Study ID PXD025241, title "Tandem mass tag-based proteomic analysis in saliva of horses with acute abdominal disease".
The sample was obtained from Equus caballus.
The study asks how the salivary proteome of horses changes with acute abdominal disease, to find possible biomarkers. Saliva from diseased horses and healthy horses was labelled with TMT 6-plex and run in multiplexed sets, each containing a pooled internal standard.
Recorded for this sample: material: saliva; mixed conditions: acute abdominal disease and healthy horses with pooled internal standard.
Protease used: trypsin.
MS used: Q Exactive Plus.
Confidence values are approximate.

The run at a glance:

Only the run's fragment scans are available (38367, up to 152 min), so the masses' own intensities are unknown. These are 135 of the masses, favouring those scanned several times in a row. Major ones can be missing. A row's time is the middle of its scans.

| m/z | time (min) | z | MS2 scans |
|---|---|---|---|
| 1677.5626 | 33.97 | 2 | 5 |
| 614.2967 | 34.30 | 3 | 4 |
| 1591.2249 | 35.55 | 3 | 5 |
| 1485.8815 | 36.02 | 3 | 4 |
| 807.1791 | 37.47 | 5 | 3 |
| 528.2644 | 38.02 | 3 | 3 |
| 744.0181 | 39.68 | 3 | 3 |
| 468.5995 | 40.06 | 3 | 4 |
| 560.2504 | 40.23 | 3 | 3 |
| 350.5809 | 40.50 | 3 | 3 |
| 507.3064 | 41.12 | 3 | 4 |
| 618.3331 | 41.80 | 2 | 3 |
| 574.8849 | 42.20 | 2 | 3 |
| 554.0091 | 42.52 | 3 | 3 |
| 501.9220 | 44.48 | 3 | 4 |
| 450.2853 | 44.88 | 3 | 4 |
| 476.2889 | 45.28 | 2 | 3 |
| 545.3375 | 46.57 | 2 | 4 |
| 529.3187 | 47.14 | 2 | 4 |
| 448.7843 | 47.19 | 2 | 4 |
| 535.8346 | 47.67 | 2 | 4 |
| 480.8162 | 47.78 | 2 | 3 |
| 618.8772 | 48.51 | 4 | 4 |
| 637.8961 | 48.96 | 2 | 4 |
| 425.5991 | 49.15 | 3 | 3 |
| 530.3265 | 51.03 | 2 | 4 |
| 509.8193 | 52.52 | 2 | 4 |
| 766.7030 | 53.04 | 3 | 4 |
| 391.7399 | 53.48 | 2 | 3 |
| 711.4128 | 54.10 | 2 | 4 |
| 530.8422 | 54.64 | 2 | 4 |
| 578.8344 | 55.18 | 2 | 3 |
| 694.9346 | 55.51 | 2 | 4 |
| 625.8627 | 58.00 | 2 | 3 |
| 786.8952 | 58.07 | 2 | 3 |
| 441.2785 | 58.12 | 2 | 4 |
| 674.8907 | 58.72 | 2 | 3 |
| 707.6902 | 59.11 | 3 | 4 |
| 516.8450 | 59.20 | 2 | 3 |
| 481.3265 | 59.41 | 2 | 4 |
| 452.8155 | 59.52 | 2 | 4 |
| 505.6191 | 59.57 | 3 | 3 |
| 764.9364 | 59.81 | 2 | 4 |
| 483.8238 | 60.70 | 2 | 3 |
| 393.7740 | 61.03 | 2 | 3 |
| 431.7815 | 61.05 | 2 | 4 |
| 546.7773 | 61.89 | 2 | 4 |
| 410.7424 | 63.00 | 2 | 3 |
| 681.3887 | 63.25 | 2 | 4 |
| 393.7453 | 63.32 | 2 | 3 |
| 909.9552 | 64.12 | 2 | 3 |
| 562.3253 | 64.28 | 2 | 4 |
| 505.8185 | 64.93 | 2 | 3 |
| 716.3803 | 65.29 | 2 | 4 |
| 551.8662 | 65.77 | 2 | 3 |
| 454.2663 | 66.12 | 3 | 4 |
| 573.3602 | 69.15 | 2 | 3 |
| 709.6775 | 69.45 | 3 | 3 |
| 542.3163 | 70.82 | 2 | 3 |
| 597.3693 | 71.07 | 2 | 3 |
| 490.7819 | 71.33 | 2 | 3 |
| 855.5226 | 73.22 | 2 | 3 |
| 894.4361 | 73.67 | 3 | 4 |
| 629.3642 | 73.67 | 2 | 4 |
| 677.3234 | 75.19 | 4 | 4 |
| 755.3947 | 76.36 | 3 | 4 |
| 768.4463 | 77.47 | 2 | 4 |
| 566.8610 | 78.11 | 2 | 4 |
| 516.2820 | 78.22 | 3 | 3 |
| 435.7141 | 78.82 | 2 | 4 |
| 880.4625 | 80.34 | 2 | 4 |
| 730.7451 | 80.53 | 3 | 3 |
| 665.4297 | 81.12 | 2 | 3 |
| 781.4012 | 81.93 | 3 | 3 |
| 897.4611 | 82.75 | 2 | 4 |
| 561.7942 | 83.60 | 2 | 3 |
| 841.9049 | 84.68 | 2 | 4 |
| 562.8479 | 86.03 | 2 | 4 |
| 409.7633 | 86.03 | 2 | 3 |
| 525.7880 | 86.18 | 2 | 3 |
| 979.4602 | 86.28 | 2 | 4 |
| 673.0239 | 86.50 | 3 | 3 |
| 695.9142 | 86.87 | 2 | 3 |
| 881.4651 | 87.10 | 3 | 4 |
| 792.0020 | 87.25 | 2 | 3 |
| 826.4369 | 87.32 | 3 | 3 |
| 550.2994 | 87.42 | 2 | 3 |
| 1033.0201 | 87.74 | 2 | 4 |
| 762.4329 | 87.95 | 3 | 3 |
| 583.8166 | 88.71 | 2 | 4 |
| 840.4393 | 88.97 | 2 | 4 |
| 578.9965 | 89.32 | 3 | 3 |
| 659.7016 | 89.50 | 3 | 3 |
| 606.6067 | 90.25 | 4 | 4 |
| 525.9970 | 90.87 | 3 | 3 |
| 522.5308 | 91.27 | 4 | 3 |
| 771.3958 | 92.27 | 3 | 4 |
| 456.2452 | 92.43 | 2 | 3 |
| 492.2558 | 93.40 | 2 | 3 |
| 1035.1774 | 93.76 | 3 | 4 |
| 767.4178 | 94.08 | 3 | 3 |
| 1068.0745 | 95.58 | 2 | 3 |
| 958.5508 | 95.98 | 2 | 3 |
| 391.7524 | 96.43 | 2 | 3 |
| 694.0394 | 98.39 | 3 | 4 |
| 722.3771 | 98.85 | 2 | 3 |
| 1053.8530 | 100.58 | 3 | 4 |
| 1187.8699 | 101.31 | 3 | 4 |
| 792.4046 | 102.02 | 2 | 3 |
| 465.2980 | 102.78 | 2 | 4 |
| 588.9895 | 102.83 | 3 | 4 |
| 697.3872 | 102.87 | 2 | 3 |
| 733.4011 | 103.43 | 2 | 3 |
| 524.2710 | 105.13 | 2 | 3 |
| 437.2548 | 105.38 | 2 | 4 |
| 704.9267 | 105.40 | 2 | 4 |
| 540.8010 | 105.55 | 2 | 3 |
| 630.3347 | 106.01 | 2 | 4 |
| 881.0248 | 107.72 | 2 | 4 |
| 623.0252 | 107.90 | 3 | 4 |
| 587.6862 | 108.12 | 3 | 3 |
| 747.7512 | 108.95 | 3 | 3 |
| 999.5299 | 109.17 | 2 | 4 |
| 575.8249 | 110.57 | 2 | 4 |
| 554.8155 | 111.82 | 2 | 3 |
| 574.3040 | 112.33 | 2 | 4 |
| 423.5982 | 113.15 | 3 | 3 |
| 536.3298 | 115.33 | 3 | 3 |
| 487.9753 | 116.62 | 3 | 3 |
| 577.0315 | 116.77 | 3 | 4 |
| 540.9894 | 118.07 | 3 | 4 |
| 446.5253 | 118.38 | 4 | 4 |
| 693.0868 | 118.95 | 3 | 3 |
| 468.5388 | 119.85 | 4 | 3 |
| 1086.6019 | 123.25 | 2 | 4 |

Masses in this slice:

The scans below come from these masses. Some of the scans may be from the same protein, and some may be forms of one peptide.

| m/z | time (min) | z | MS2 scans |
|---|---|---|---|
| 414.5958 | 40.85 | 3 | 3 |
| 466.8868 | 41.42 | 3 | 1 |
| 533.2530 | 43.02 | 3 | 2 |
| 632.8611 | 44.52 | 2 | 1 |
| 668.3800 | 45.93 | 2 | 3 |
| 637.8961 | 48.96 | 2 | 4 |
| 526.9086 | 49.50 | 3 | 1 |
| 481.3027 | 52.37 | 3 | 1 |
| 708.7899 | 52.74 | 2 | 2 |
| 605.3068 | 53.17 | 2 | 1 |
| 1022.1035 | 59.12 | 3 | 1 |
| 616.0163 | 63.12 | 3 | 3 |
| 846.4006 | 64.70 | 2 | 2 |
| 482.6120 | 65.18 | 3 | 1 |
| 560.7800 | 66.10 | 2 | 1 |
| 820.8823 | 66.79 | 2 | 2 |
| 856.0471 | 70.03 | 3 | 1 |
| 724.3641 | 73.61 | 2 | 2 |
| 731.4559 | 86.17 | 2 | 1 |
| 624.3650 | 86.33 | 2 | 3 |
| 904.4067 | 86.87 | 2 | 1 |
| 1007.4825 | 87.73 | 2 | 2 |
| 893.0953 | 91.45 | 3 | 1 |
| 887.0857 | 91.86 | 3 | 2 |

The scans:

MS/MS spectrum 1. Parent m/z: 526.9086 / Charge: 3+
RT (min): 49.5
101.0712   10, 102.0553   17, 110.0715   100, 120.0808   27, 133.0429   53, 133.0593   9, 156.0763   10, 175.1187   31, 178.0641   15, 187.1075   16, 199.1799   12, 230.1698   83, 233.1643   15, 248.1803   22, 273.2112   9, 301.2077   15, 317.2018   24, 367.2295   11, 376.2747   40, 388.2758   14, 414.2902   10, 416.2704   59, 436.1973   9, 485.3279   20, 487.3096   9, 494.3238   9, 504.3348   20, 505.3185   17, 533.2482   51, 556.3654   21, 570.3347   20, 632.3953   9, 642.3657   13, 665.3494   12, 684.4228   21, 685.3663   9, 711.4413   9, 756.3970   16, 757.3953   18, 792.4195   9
Ions assigned: 102.0553 imm(E), 133.0429 imm(C(cam)), 175.1187 y1, 230.1698 intact tag, 317.2018 b1, 388.2758 a2, 416.2704 b2, 436.1973 y3, 485.3279 a3, 533.2482 y4, 642.3657 b4, 757.3953 b5
Peptide: (+229.16)-SVPEDC(+57.02)EPTC(+57.02)R
Chance of being right: 0.99

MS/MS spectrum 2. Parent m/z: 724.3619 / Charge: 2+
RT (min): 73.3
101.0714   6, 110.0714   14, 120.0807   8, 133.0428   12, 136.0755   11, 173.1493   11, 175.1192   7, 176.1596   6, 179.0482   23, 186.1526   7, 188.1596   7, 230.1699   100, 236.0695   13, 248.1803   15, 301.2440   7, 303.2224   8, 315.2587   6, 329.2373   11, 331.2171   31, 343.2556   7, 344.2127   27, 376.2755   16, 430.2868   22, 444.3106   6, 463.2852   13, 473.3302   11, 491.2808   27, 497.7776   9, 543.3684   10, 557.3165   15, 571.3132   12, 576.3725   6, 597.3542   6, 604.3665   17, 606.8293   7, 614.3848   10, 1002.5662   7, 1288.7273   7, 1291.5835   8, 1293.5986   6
Ions assigned: 120.0807 imm(F), 133.0428 imm(C(cam)), 179.0482 y1, 230.1699 intact tag, 236.0695 y2, 315.2587 a1, 343.2556 b1, 497.7776 b7²⁺, 571.3132 b8²⁺, 597.3542 b3-NH3, 606.8293 b9²⁺, 614.3848 b3
Peptide: (+229.16)-LRDPEGPFAGC(+57.02)
Chance of being right: 0.99

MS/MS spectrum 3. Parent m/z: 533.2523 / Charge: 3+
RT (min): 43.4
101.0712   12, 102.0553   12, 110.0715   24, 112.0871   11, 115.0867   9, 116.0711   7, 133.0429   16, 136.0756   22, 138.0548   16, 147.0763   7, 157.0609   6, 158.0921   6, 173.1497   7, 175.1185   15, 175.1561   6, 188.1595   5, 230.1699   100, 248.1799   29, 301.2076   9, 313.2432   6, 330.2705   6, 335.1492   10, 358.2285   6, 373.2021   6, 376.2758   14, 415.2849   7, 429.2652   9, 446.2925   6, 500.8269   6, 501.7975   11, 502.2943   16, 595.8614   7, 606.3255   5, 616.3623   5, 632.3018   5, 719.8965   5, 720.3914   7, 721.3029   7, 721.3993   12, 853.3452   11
Ions assigned: 102.0553 imm(E), 112.0871 imm(R-NH3), 133.0429 imm(C(cam)), 136.0756 imm(Y), 158.0921 y1-NH3, 175.1185 y1, 230.1699 intact tag, 335.1492 y2, 358.2285 b2, 373.2021 b5²⁺, 429.2652 b3, 632.3018 b9²⁺, 853.3452 y6
Peptide: (+229.16)-GAAC(+57.02)RPYEEC(+57.02)R
Chance of being right: 0.99

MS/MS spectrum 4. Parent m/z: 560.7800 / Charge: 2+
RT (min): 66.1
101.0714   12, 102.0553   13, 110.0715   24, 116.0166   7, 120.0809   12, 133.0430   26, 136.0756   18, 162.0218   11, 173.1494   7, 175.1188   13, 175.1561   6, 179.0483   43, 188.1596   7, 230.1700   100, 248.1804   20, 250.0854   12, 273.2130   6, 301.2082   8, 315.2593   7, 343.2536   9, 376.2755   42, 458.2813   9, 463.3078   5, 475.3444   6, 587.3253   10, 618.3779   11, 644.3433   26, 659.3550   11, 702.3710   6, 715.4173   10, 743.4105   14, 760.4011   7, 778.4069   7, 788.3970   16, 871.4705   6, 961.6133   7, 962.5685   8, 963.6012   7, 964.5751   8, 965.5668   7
Ions assigned: 101.0714 imm(Q), 102.0553 imm(E), 133.0430 imm(C(cam)), 179.0483 y1, 230.1700 intact tag, 250.0854 y2, 315.2593 a1, 343.2536 b1, 587.3253 b3, 644.3433 b4, 715.4173 a5, 743.4105 b5, 871.4705 b6
Peptide: (+229.16)-IEDGVQAC(+57.02)
Chance of being right: 0.98

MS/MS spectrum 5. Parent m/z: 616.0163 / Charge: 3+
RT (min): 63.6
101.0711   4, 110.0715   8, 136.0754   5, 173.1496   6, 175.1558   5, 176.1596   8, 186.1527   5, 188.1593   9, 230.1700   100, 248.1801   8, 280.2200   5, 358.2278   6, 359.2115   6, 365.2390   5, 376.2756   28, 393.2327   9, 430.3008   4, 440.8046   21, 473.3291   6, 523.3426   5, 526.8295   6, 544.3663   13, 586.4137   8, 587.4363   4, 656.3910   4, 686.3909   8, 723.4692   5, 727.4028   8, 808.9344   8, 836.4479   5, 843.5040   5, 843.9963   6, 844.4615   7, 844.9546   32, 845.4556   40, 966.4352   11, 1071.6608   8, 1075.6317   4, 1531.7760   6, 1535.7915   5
Ions assigned: 101.0711 imm(Q), 136.0754 imm(Y), 230.1700 intact tag, 365.2390 a1, 376.2756 y1, 393.2327 b1, 440.8046 y3²⁺, 523.3426 y2, 526.8295 y5²⁺, 727.4028 y9²⁺, 966.4352 b7
Peptide: (+229.16)-YSGQEGDK(+229.16)FK(+229.16)
Chance of being right: 0.99

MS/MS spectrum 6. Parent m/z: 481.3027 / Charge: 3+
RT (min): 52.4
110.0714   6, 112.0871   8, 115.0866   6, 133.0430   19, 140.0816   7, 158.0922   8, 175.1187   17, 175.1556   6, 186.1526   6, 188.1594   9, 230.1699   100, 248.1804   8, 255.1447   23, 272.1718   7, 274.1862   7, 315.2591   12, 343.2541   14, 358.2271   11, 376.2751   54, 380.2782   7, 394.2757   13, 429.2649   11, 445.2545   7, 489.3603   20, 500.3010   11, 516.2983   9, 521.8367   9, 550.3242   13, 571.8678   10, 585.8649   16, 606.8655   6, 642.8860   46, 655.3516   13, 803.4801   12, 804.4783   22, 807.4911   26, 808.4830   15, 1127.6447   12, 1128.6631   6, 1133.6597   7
Ions assigned: 112.0871 imm(R-NH3), 158.0922 y1-NH3, 175.1187 y1, 230.1699 intact tag, 255.1447 y2-NH3, 272.1718 y2, 315.2591 a1, 343.2541 b1, 394.2757 b3²⁺, 521.8367 b6²⁺, 550.3242 y8²⁺, 585.8649 b7²⁺, 655.3516 y6
Peptide: (+229.16)-ISK(+229.16)PTGQPR
Chance of being right: 0.99

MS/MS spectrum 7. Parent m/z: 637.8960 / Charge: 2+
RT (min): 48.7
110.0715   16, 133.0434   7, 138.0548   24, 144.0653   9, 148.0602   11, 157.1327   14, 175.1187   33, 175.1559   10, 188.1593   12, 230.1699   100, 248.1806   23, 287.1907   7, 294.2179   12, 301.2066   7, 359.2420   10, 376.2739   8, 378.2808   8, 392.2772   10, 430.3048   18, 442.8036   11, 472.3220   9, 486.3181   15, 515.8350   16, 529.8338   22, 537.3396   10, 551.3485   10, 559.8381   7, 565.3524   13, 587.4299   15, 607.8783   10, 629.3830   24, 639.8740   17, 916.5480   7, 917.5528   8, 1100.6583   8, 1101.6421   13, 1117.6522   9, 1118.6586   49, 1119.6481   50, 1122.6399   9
Ions assigned: nothing assigned
Peptide: unidentified

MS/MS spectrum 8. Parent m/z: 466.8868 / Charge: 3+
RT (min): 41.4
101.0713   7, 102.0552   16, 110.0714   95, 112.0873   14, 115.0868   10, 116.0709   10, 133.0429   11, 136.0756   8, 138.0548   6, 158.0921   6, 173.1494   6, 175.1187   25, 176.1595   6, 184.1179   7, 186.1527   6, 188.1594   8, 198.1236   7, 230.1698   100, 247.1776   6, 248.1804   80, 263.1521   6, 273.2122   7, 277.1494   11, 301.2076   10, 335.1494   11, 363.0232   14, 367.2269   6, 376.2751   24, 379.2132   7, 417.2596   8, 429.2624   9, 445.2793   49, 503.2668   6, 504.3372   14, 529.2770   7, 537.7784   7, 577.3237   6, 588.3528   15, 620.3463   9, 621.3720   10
Ions assigned: 102.0552 imm(E), 112.0873 imm(R-NH3), 133.0429 imm(C(cam)), 136.0756 imm(Y), 158.0921 y1-NH3, 175.1187 y1, 230.1698 intact tag, 335.1494 y2, 529.2770 b2-NH3
Peptide: (+229.16)-C(+57.02)RPYEEC(+57.02)R
Chance of being right: 0.45

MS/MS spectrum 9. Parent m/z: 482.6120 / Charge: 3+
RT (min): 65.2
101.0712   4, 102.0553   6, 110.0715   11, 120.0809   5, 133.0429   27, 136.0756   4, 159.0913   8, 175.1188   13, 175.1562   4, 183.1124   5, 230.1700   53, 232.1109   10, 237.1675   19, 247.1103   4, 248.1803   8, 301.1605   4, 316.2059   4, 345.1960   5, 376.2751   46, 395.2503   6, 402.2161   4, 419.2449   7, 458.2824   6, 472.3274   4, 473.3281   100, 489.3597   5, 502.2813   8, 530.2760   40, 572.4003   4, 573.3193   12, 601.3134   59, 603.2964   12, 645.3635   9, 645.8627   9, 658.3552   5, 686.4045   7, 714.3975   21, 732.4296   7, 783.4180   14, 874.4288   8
Ions assigned: 101.0712 imm(Q), 133.0429 imm(C(cam)), 230.1700 intact tag, 237.1675 y2²⁺, 345.1960 b1, 376.2751 y1, 402.2161 b2, 473.3281 y2, 502.2813 a3, 530.2760 b3, 572.4003 y3, 573.3193 a4, 601.3134 b4, 686.4045 a5, 714.3975 b5, 732.4296 y4, 874.4288 b6
Peptide: (+229.16)-DGQAIC(+57.02)VPK(+229.16)
Chance of being right: 0.99

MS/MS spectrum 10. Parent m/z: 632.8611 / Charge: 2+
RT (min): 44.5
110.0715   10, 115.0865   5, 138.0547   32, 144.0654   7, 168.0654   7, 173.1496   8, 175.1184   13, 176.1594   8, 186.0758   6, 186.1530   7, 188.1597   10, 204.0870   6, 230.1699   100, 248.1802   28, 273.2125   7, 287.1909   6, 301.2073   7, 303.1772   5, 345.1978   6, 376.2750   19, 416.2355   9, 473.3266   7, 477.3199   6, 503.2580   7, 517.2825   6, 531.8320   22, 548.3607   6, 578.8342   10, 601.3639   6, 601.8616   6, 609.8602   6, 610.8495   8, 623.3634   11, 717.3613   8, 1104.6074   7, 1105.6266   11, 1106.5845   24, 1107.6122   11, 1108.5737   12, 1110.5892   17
Ions assigned: 230.1699 intact tag, 376.2750 y1, 477.3199 y2, 517.2825 b3, 548.3607 y3, 717.3613 b5
Peptide: (+229.16)-ESAEAATK(+229.16)
Chance of being right: 0.70

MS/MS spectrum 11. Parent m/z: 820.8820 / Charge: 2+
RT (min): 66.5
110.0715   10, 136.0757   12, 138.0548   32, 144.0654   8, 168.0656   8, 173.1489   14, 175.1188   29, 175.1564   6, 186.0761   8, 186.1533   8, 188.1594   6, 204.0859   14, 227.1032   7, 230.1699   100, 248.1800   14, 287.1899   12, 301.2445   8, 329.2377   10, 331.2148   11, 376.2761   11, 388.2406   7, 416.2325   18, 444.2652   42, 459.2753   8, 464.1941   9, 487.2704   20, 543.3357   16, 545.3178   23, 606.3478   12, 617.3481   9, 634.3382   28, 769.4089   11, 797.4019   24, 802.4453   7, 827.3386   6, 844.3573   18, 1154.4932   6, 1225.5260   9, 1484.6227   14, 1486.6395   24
Ions assigned: 136.0757 imm(Y), 175.1188 y1, 230.1699 intact tag, 287.1899 b1, 388.2406 a2, 416.2325 b2, 459.2753 a3, 464.1941 y3, 487.2704 b3, 606.3478 a4, 634.3382 b4, 769.4089 a5, 797.4019 b5, 827.3386 y7-NH3, 844.3573 y7, 1154.4932 y9, 1225.5260 y10
Peptide: (+229.16)-GEAFYPGPEC(+57.02)ER
Chance of being right: 0.99

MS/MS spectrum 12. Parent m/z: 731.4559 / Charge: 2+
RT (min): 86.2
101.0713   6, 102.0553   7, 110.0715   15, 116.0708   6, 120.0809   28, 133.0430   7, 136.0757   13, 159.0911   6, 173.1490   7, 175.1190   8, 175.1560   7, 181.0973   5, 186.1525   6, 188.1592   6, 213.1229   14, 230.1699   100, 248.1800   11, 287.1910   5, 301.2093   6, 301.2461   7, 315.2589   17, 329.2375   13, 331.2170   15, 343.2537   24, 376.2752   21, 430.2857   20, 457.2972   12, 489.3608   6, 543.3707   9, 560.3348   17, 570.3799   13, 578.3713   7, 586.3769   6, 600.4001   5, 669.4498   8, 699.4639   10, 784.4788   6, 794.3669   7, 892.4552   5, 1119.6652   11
Ions assigned: 120.0809 imm(F), 230.1699 intact tag, 315.2589 a1, 343.2537 b1, 376.2752 y1, 560.3348 y8²⁺, 578.3713 y3, 1119.6652 y8
Peptide: (+229.16)-LPPFTVTTK(+229.16)
Chance of being right: 0.25

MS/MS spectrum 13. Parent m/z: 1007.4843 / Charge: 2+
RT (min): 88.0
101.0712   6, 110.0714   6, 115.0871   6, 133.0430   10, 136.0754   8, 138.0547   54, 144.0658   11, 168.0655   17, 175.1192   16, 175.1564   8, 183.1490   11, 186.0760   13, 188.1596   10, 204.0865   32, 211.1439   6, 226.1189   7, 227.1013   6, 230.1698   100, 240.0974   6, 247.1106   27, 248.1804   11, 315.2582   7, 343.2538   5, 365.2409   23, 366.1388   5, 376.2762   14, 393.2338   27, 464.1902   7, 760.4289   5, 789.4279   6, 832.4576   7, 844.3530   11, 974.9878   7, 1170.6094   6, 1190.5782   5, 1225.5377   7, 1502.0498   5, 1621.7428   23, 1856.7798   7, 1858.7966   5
Relative to scan 11, this peptide measures about 373.20 Da heavier. Shared peaks include scan 11's y1, y3, y7 and y10. Moved by the same mass: that scan's b2 to 789.4279 (b5 here), b5 to 1170.6094 (b8 here).
Ions assigned: 133.0430 imm(C(cam)), 136.0754 imm(Y), 175.1192 y1, 230.1698 intact tag, 365.2409 a1, 393.2338 b1, 464.1902 y3, 789.4279 b5, 844.3530 y7, 1170.6094 b8, 1225.5377 y10, 1621.7428 y14
Peptide: (+229.16)-YPLGEAFYPGPEC(+57.02)ER
Chance of being right: 0.75

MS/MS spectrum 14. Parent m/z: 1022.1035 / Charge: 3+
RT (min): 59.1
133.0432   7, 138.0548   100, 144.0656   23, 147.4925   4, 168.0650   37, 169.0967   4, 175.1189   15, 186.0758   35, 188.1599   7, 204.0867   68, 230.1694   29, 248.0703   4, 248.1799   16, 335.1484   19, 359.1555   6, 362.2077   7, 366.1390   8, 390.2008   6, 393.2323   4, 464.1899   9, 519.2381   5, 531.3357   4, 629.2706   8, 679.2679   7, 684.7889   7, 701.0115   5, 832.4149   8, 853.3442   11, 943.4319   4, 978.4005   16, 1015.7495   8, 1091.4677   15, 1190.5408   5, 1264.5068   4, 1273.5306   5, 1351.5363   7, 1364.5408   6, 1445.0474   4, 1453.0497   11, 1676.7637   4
Ions assigned: 133.0432 imm(C(cam)), 175.1189 y1, 230.1694 intact tag, 335.1484 y2, 362.2077 a1, 390.2008 b1, 464.1899 y3, 519.2381 b2, 679.2679 b3, 684.7889 y11²⁺, 853.3442 y6, 978.4005 b7, 1015.7495 precursor-NH3³⁺, 1091.4677 b8, 1190.5408 b9, 1351.5363 y11-NH3, 1364.5408 b22²⁺
Peptide: (+229.16)-C(+57.02)EC(+57.02)GQGGLVSC(+57.02)QEGAAC(+57.02)RPYEEC(+57.02)R isolated at M+2
Chance of being right: 0.90

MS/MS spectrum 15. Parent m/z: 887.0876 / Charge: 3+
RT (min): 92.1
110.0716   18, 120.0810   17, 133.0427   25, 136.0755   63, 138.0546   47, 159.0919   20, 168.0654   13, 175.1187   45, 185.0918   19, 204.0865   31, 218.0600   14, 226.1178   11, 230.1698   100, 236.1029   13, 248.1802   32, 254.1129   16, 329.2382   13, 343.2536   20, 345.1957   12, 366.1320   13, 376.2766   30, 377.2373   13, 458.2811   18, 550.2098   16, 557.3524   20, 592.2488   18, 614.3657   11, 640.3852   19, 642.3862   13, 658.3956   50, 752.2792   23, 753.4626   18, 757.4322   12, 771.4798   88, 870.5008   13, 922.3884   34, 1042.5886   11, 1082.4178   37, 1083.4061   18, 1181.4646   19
Ions assigned: 133.0427 imm(C(cam)), 136.0755 imm(Y), 175.1187 y1, 185.0918 internal PS, 218.0600 internal C(+57.02)G, 230.1698 intact tag, 329.2382 b1, 366.1320 internal SYD, 458.2811 b2, 550.2098 internal PSSYD, 557.3524 b3, 592.2488 y5, 640.3852 b4-H2O, 658.3956 b4, 752.2792 y6, 753.4626 b5-H2O, 771.4798 b5, 922.3884 y8, 1042.5886 b8, 1082.4178 y9
Peptide: (+229.16)-VEVTLPSSYDSAVC(+57.02)GLC(+57.02)GNMDR
Chance of being right: 0.99

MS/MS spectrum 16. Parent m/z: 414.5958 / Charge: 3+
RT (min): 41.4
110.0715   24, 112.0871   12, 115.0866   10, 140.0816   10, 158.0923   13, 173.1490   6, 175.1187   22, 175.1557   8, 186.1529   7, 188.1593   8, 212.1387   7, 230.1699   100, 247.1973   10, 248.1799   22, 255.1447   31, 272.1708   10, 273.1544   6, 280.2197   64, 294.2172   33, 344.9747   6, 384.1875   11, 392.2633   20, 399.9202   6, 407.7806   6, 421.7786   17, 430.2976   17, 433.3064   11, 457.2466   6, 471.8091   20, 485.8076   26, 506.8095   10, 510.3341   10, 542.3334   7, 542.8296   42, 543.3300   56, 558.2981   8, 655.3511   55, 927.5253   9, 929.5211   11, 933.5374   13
Relative to scan 6, this peptide measures about 200.12 Da lighter. Recurring here: that scan's y1, y2 and y6. Moved by the same mass, divided by the ion's charge: that scan's b3²⁺ to 294.2172 (b1²⁺ here), b6²⁺ to 421.7786 (b4²⁺ here), b7²⁺ to 485.8076 (b5²⁺ here).
Ions assigned: 112.0871 imm(R-NH3), 158.0923 y1-NH3, 175.1187 y1, 230.1699 intact tag, 255.1447 y2-NH3, 272.1708 y2, 294.2172 b1²⁺, 384.1875 internal PTGQ, 421.7786 b4²⁺, 457.2466 y4, 485.8076 b5²⁺, 558.2981 y5, 655.3511 y6
Peptide: (+229.16)-K(+229.16)PTGQPR
Chance of being right: 0.99

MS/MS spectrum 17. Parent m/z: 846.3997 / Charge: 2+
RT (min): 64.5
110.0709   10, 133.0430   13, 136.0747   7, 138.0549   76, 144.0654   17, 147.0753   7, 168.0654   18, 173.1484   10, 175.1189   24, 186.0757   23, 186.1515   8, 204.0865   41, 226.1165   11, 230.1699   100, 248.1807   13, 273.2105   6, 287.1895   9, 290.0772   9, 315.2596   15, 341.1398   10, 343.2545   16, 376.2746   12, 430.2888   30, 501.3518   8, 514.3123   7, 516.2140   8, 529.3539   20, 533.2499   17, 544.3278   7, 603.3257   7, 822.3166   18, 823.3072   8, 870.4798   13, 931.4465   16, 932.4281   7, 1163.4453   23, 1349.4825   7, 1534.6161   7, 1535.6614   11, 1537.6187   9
Against scan 1, the neutral mass is about 113.08 Da heavier. The peaks in common include scan 1's y1 and y4. Moved by the same mass: scan 1's b1 to 430.2888 (b2 here), b2 to 529.3539 (b3 here), b5 to 870.4798 (b6 here).
Ions assigned: 133.0430 imm(C(cam)), 175.1189 y1, 230.1699 intact tag, 315.2596 a1, 343.2545 b1, 430.2888 b2, 529.3539 b3, 533.2499 y4, 822.3166 y6, 870.4798 b6, 1163.4453 y9
Peptide: (+229.16)-LSVPEDC(+57.02)EPTC(+57.02)R
Chance of being right: 0.99

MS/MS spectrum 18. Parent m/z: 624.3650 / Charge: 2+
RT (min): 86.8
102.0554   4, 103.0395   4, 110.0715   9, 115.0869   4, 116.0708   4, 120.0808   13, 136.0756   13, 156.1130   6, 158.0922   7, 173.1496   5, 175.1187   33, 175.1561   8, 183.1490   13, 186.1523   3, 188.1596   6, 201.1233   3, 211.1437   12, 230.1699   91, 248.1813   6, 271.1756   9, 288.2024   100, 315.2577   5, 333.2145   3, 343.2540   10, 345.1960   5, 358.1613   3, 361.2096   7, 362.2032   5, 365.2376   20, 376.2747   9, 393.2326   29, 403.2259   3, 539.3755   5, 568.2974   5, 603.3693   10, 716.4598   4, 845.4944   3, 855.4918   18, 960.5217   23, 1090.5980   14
Ions assigned: 102.0554 imm(E), 136.0756 imm(Y), 158.0922 y1-NH3, 175.1187 y1, 183.1490 internal PL-CO, 211.1437 internal PL, 230.1699 intact tag, 271.1756 y2-NH3, 288.2024 y2, 358.1613 internal IED, 365.2376 a1, 393.2326 b1, 403.2259 y3, 568.2974 internal PLIED, 603.3693 b3, 716.4598 b4, 845.4944 b5, 855.4918 y7, 960.5217 b6
Peptide: (+229.16)-YPLIEDLR
Chance of being right: 0.85
Other contenders: (+229.16)-YPIIEDLR, 0.10
I/L variants: identical fragment masses.

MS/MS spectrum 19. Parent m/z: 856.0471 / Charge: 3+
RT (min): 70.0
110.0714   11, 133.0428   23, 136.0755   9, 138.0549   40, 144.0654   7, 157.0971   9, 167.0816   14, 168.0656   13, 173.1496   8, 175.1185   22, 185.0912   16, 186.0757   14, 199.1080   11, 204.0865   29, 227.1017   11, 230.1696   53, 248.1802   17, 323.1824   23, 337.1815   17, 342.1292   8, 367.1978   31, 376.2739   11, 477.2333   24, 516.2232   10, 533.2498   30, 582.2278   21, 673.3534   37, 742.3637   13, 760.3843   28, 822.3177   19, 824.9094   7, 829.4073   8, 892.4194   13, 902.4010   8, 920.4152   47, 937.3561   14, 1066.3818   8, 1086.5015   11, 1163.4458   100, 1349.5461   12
Against scan 17, this peptide measures about 874.33 Da heavier. The peaks in common include that scan's y1, y4, y6 and y9.
Ions assigned: 133.0428 imm(C(cam)), 157.0971 internal PS-CO, 167.0816 internal PS-H2O, 175.1185 y1, 185.0912 internal PS, 199.1080 internal PT, 227.1017 internal PE, 230.1696 intact tag, 342.1292 internal PED, 477.2333 b2, 516.2232 y4-NH3, 533.2498 y4, 582.2278 y9²⁺, 673.3534 b4, 760.3843 b5, 822.3177 y6, 892.4194 a6, 902.4010 b6-H2O, 920.4152 b6, 937.3561 y7, 1066.3818 y8, 1086.5015 b8-H2O, 1163.4458 y9, 1349.5461 y11
Peptide: (+229.16)-SC(+57.02)PVSC(+57.02)PSLSVPEDC(+57.02)EPTC(+57.02)R
Chance of being right: 0.99

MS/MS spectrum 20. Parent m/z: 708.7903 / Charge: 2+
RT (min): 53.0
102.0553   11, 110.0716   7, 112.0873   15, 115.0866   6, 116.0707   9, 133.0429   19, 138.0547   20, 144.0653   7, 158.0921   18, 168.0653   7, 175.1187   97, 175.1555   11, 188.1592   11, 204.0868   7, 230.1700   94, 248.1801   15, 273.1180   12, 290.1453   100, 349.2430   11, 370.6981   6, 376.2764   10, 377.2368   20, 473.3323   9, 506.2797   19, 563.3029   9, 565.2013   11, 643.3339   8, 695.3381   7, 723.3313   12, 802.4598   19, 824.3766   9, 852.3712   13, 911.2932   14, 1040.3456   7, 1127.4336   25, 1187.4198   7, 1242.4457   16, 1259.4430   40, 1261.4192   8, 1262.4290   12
Ions assigned: 102.0553 imm(E), 112.0873 imm(R-NH3), 133.0429 imm(C(cam)), 158.0921 y1-NH3, 175.1187 y1, 230.1700 intact tag, 273.1180 y2-NH3, 290.1453 y2, 349.2430 a1, 377.2368 b1, 506.2797 b2, 563.3029 b3, 565.2013 y4, 695.3381 a4, 723.3313 b4, 824.3766 a5, 852.3712 b5, 911.2932 y7, 1040.3456 y8, 1127.4336 b7, 1242.4457 b8
Peptide: (+229.16)-FEGC(+57.02)EC(+57.02)DDR
Chance of being right: 0.99

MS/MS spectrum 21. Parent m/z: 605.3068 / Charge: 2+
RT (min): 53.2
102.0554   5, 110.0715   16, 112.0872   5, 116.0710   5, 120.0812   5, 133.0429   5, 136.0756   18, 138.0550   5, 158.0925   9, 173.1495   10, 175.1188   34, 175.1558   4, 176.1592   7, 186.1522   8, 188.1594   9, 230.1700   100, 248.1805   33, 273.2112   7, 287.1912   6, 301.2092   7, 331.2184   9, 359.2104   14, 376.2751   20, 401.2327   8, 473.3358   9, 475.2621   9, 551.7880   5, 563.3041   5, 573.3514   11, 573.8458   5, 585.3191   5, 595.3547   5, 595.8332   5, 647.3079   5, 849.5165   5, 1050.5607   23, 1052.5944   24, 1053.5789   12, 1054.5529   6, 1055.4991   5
Ions assigned: 112.0872 imm(R-NH3), 120.0812 imm(F), 158.0925 y1-NH3, 175.1188 y1, 230.1700 intact tag, 273.2112 a1, 301.2092 b1, 475.2621 y4, 563.3041 b3, 647.3079 y6
Peptide: (+229.16)-AFDGDSNVR
Chance of being right: 0.98

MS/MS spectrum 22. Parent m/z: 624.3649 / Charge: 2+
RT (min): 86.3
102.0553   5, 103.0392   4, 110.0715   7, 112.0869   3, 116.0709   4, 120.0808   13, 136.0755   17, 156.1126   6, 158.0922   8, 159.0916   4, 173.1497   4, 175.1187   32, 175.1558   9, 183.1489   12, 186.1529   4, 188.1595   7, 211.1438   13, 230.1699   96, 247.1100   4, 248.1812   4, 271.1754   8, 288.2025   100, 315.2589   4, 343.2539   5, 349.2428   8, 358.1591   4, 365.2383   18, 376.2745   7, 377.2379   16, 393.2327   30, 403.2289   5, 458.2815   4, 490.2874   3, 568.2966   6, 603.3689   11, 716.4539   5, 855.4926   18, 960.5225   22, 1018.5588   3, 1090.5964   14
Same precursor as scan 18. Recurring here: that scan's b1, b3, b4, b6, y1, y2, y3 and y7.
Ions assigned: 102.0553 imm(E), 112.0869 imm(R-NH3), 136.0755 imm(Y), 158.0922 y1-NH3, 175.1187 y1, 183.1489 internal PL-CO, 211.1438 internal PL, 230.1699 intact tag, 271.1754 y2-NH3, 288.2025 y2, 358.1591 internal IED, 365.2383 a1, 393.2327 b1, 403.2289 y3, 490.2874 b2, 568.2966 internal PLIED, 603.3689 b3, 716.4539 b4, 855.4926 y7, 960.5225 b6
Peptide: (+229.16)-YPLIEDLR
Chance of being right: 0.85
Other contenders: (+229.16)-YPIIEDLR, 0.10
I/L variants: identical fragment masses.

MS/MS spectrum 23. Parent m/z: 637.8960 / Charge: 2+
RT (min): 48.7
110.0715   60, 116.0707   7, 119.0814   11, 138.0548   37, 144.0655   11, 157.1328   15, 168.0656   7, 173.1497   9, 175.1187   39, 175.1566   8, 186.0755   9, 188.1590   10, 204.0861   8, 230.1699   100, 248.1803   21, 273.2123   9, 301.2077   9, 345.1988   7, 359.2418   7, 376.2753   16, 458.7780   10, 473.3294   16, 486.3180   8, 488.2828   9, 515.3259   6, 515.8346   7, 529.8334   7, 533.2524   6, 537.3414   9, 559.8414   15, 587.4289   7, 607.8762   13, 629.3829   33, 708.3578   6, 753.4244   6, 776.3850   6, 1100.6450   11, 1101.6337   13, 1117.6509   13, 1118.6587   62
Ions assigned: 175.1187 y1, 230.1699 intact tag, 273.2123 a1, 301.2077 b1, 359.2418 y3, 458.7780 b4²⁺, 488.2828 y4, 515.3259 b5²⁺, 629.3829 precursor-NH3²⁺
Peptide: (+229.16)-AK(+229.16)EELAR
Chance of being right: 0.98

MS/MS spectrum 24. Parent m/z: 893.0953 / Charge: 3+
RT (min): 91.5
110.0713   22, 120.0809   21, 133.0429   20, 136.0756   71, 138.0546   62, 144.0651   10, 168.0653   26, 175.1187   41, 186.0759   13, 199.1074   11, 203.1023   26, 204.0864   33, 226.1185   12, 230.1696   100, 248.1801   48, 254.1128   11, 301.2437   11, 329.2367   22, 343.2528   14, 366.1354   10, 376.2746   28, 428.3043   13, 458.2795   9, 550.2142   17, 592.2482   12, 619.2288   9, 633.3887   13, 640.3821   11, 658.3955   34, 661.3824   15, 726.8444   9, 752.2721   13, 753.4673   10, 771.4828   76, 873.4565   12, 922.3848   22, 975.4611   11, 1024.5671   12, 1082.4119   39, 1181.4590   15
Ions assigned: 133.0429 imm(C(cam)), 136.0756 imm(Y), 175.1187 y1, 230.1696 intact tag, 301.2437 a1, 329.2367 b1, 458.2795 b2, 592.2482 y5, 640.3821 b4-H2O, 658.3955 b4, 752.2721 y6, 753.4673 b5-H2O, 771.4828 b5, 922.3848 y8, 1082.4119 y9
Peptide: (+229.16)-VEVTLP(+15.99)SSYDSAVC(+57.02)GLC(+57.02)GNMDR isolated at M+2
Chance of being right: 0.70

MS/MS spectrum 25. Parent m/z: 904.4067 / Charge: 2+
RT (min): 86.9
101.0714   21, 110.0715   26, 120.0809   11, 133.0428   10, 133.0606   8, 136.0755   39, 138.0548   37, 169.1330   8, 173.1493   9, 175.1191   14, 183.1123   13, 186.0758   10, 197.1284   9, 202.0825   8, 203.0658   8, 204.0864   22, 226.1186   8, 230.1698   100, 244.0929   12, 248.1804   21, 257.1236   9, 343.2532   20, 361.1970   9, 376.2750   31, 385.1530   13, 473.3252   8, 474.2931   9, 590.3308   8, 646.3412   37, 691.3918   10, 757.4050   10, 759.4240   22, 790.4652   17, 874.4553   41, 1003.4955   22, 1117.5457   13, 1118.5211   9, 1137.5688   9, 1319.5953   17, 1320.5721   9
Ions assigned: 101.0714 imm(Q), 230.1698 intact tag, 343.2532 b1, 474.2931 b2, 646.3412 b4, 759.4240 b5, 874.4553 b6, 1003.4955 b7, 1117.5457 b8, 1319.5953 b10
Peptide: (+229.16)-LMGDLDENSDQQVD
Chance of being right: 0.90

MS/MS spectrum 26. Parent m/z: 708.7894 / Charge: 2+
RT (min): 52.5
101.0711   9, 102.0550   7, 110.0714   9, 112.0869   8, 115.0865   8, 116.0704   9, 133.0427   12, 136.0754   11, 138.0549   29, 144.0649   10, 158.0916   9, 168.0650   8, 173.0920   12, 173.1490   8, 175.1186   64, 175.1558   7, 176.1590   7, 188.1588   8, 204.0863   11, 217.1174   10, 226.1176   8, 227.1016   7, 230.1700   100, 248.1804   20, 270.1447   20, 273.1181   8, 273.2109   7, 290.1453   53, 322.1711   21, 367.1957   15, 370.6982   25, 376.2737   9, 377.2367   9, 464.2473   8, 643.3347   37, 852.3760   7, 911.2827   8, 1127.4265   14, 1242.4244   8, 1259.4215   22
Same precursor as scan 20. Shared peaks include scan 20's b1, b5, b7, y1, y2 and y7.
Ions assigned: 102.0550 imm(E), 112.0869 imm(R-NH3), 133.0427 imm(C(cam)), 158.0916 y1-NH3, 175.1186 y1, 230.1700 intact tag, 273.1181 y2-NH3, 290.1453 y2, 377.2367 b1, 852.3760 b5, 911.2827 y7, 1127.4265 b7
Peptide: (+229.16)-FEGC(+57.02)EC(+57.02)DDR
Chance of being right: 0.99

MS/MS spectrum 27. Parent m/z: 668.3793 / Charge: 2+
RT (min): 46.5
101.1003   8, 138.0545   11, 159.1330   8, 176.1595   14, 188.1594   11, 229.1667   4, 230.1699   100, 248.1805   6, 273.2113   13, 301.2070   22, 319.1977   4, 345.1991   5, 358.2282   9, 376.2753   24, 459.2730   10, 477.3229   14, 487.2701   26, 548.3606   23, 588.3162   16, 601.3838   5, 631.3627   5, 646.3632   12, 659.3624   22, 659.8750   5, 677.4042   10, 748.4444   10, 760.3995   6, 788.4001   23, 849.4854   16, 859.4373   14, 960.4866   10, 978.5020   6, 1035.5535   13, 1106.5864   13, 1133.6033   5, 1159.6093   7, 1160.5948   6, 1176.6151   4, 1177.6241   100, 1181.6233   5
Ions assigned: 230.1699 intact tag, 273.2113 a1, 301.2070 b1, 376.2753 y1, 477.3229 y2, 548.3606 y3, 588.3162 b4, 601.3838 y4-H2O, 659.8750 precursor-NH3²⁺, 748.4444 y5, 760.3995 a6, 788.4001 b6, 859.4373 b7, 960.4866 b8, 1035.5535 y8
Peptide: (+229.16)-AESAEAATK(+229.16)
Chance of being right: 0.90
Other contenders: (+229.16)-AESAAEATK(+229.16), 0.10
The order of two neighbouring residues is in doubt.

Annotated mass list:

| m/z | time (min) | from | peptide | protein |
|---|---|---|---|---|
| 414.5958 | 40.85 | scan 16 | (+229.16)-K(+229.16)PTGQPR | IGHM |
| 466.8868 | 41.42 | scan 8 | (+229.16)-C(+57.02)RPYEEC(+57.02)R (only a guess) | FCGBP, if the peptide is right |
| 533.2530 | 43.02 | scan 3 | (+229.16)-GAAC(+57.02)RPYEEC(+57.02)R | FCGBP |
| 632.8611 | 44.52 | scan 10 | (+229.16)-ESAEAATK(+229.16) (uncertain) | GBP1, if the peptide is right |
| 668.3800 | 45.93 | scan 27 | (+229.16)-AESAEAATK(+229.16) | GBP1 |
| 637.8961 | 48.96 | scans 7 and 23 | (+229.16)-AK(+229.16)EELAR | - |
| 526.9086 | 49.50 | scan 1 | (+229.16)-SVPEDC(+57.02)EPTC(+57.02)R | FCGBP |
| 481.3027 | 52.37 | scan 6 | (+229.16)-ISK(+229.16)PTGQPR | IGHM |
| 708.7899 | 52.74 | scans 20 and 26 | (+229.16)-FEGC(+57.02)EC(+57.02)DDR | FCGBP |
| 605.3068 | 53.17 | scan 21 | (+229.16)-AFDGDSNVR | FCGBP |
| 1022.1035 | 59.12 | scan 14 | (+229.16)-C(+57.02)EC(+57.02)GQGGLVSC(+57.02)QEGAAC(+57.02)RPYEEC(+57.02)R isolated at M+2 | FCGBP |
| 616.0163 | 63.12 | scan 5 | (+229.16)-YSGQEGDK(+229.16)FK(+229.16) | S100 calcium binding protein A2 (A0A9L0S1U5) |
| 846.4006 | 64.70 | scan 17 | (+229.16)-LSVPEDC(+57.02)EPTC(+57.02)R | FCGBP |
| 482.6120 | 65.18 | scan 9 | (+229.16)-DGQAIC(+57.02)VPK(+229.16) | FCGBP |
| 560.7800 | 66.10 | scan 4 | (+229.16)-IEDGVQAC(+57.02) | FCGBP |
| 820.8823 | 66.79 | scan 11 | (+229.16)-GEAFYPGPEC(+57.02)ER | FCGBP |
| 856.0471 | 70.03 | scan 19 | (+229.16)-SC(+57.02)PVSC(+57.02)PSLSVPEDC(+57.02)EPTC(+57.02)R | FCGBP |
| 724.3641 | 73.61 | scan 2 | (+229.16)-LRDPEGPFAGC(+57.02) | FCGBP |
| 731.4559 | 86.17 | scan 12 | (+229.16)-LPPFTVTTK(+229.16) (only a guess) | FCGBP, if the peptide is right |
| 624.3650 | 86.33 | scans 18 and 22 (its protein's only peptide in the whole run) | (+229.16)-YPLIEDLR | KRT12 (or a close relative) (rests on one peptide) |
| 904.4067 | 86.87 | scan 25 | (+229.16)-LMGDLDENSDQQVD | S100 calcium binding protein A2 (A0A9L0S1U5) |
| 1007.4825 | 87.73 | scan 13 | (+229.16)-YPLGEAFYPGPEC(+57.02)ER (uncertain) | FCGBP, if the peptide is right |
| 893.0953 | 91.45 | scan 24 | (+229.16)-VEVTLP(+15.99)SSYDSAVC(+57.02)GLC(+57.02)GNMDR isolated at M+2 (uncertain) | FCGBP, if the peptide is right |
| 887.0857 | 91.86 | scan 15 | (+229.16)-VEVTLPSSYDSAVC(+57.02)GLC(+57.02)GNMDR | FCGBP |

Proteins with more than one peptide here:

- Scans 1, 2, 3, 4, 9, 11, 14, 15, 17, 19, 20, 21 and 26: 12 peptides of Fc gamma binding protein (FCGBP, A0A3Q2I7S8). These scans cover residues 1359-1367, 1498-1519, 1887-1895, 2048-2067, 2101-2112, 2114-2145, 2350-2360 and 2449-2457 of its 2702 residues. Scans 8, 12, 13 and 24 may belong here too.
- Scans 5 and 25: 2 peptides of S100 calcium binding protein A2 (A0A9L0S1U5). These scans cover residues 165-174 and 204-217 of its 243 residues.
- Scans 6 and 16: 2 peptides of Immunoglobulin heavy constant mu (IGHM, A0A5F5PLA4). These scans cover residues 343-351 of its 525 residues.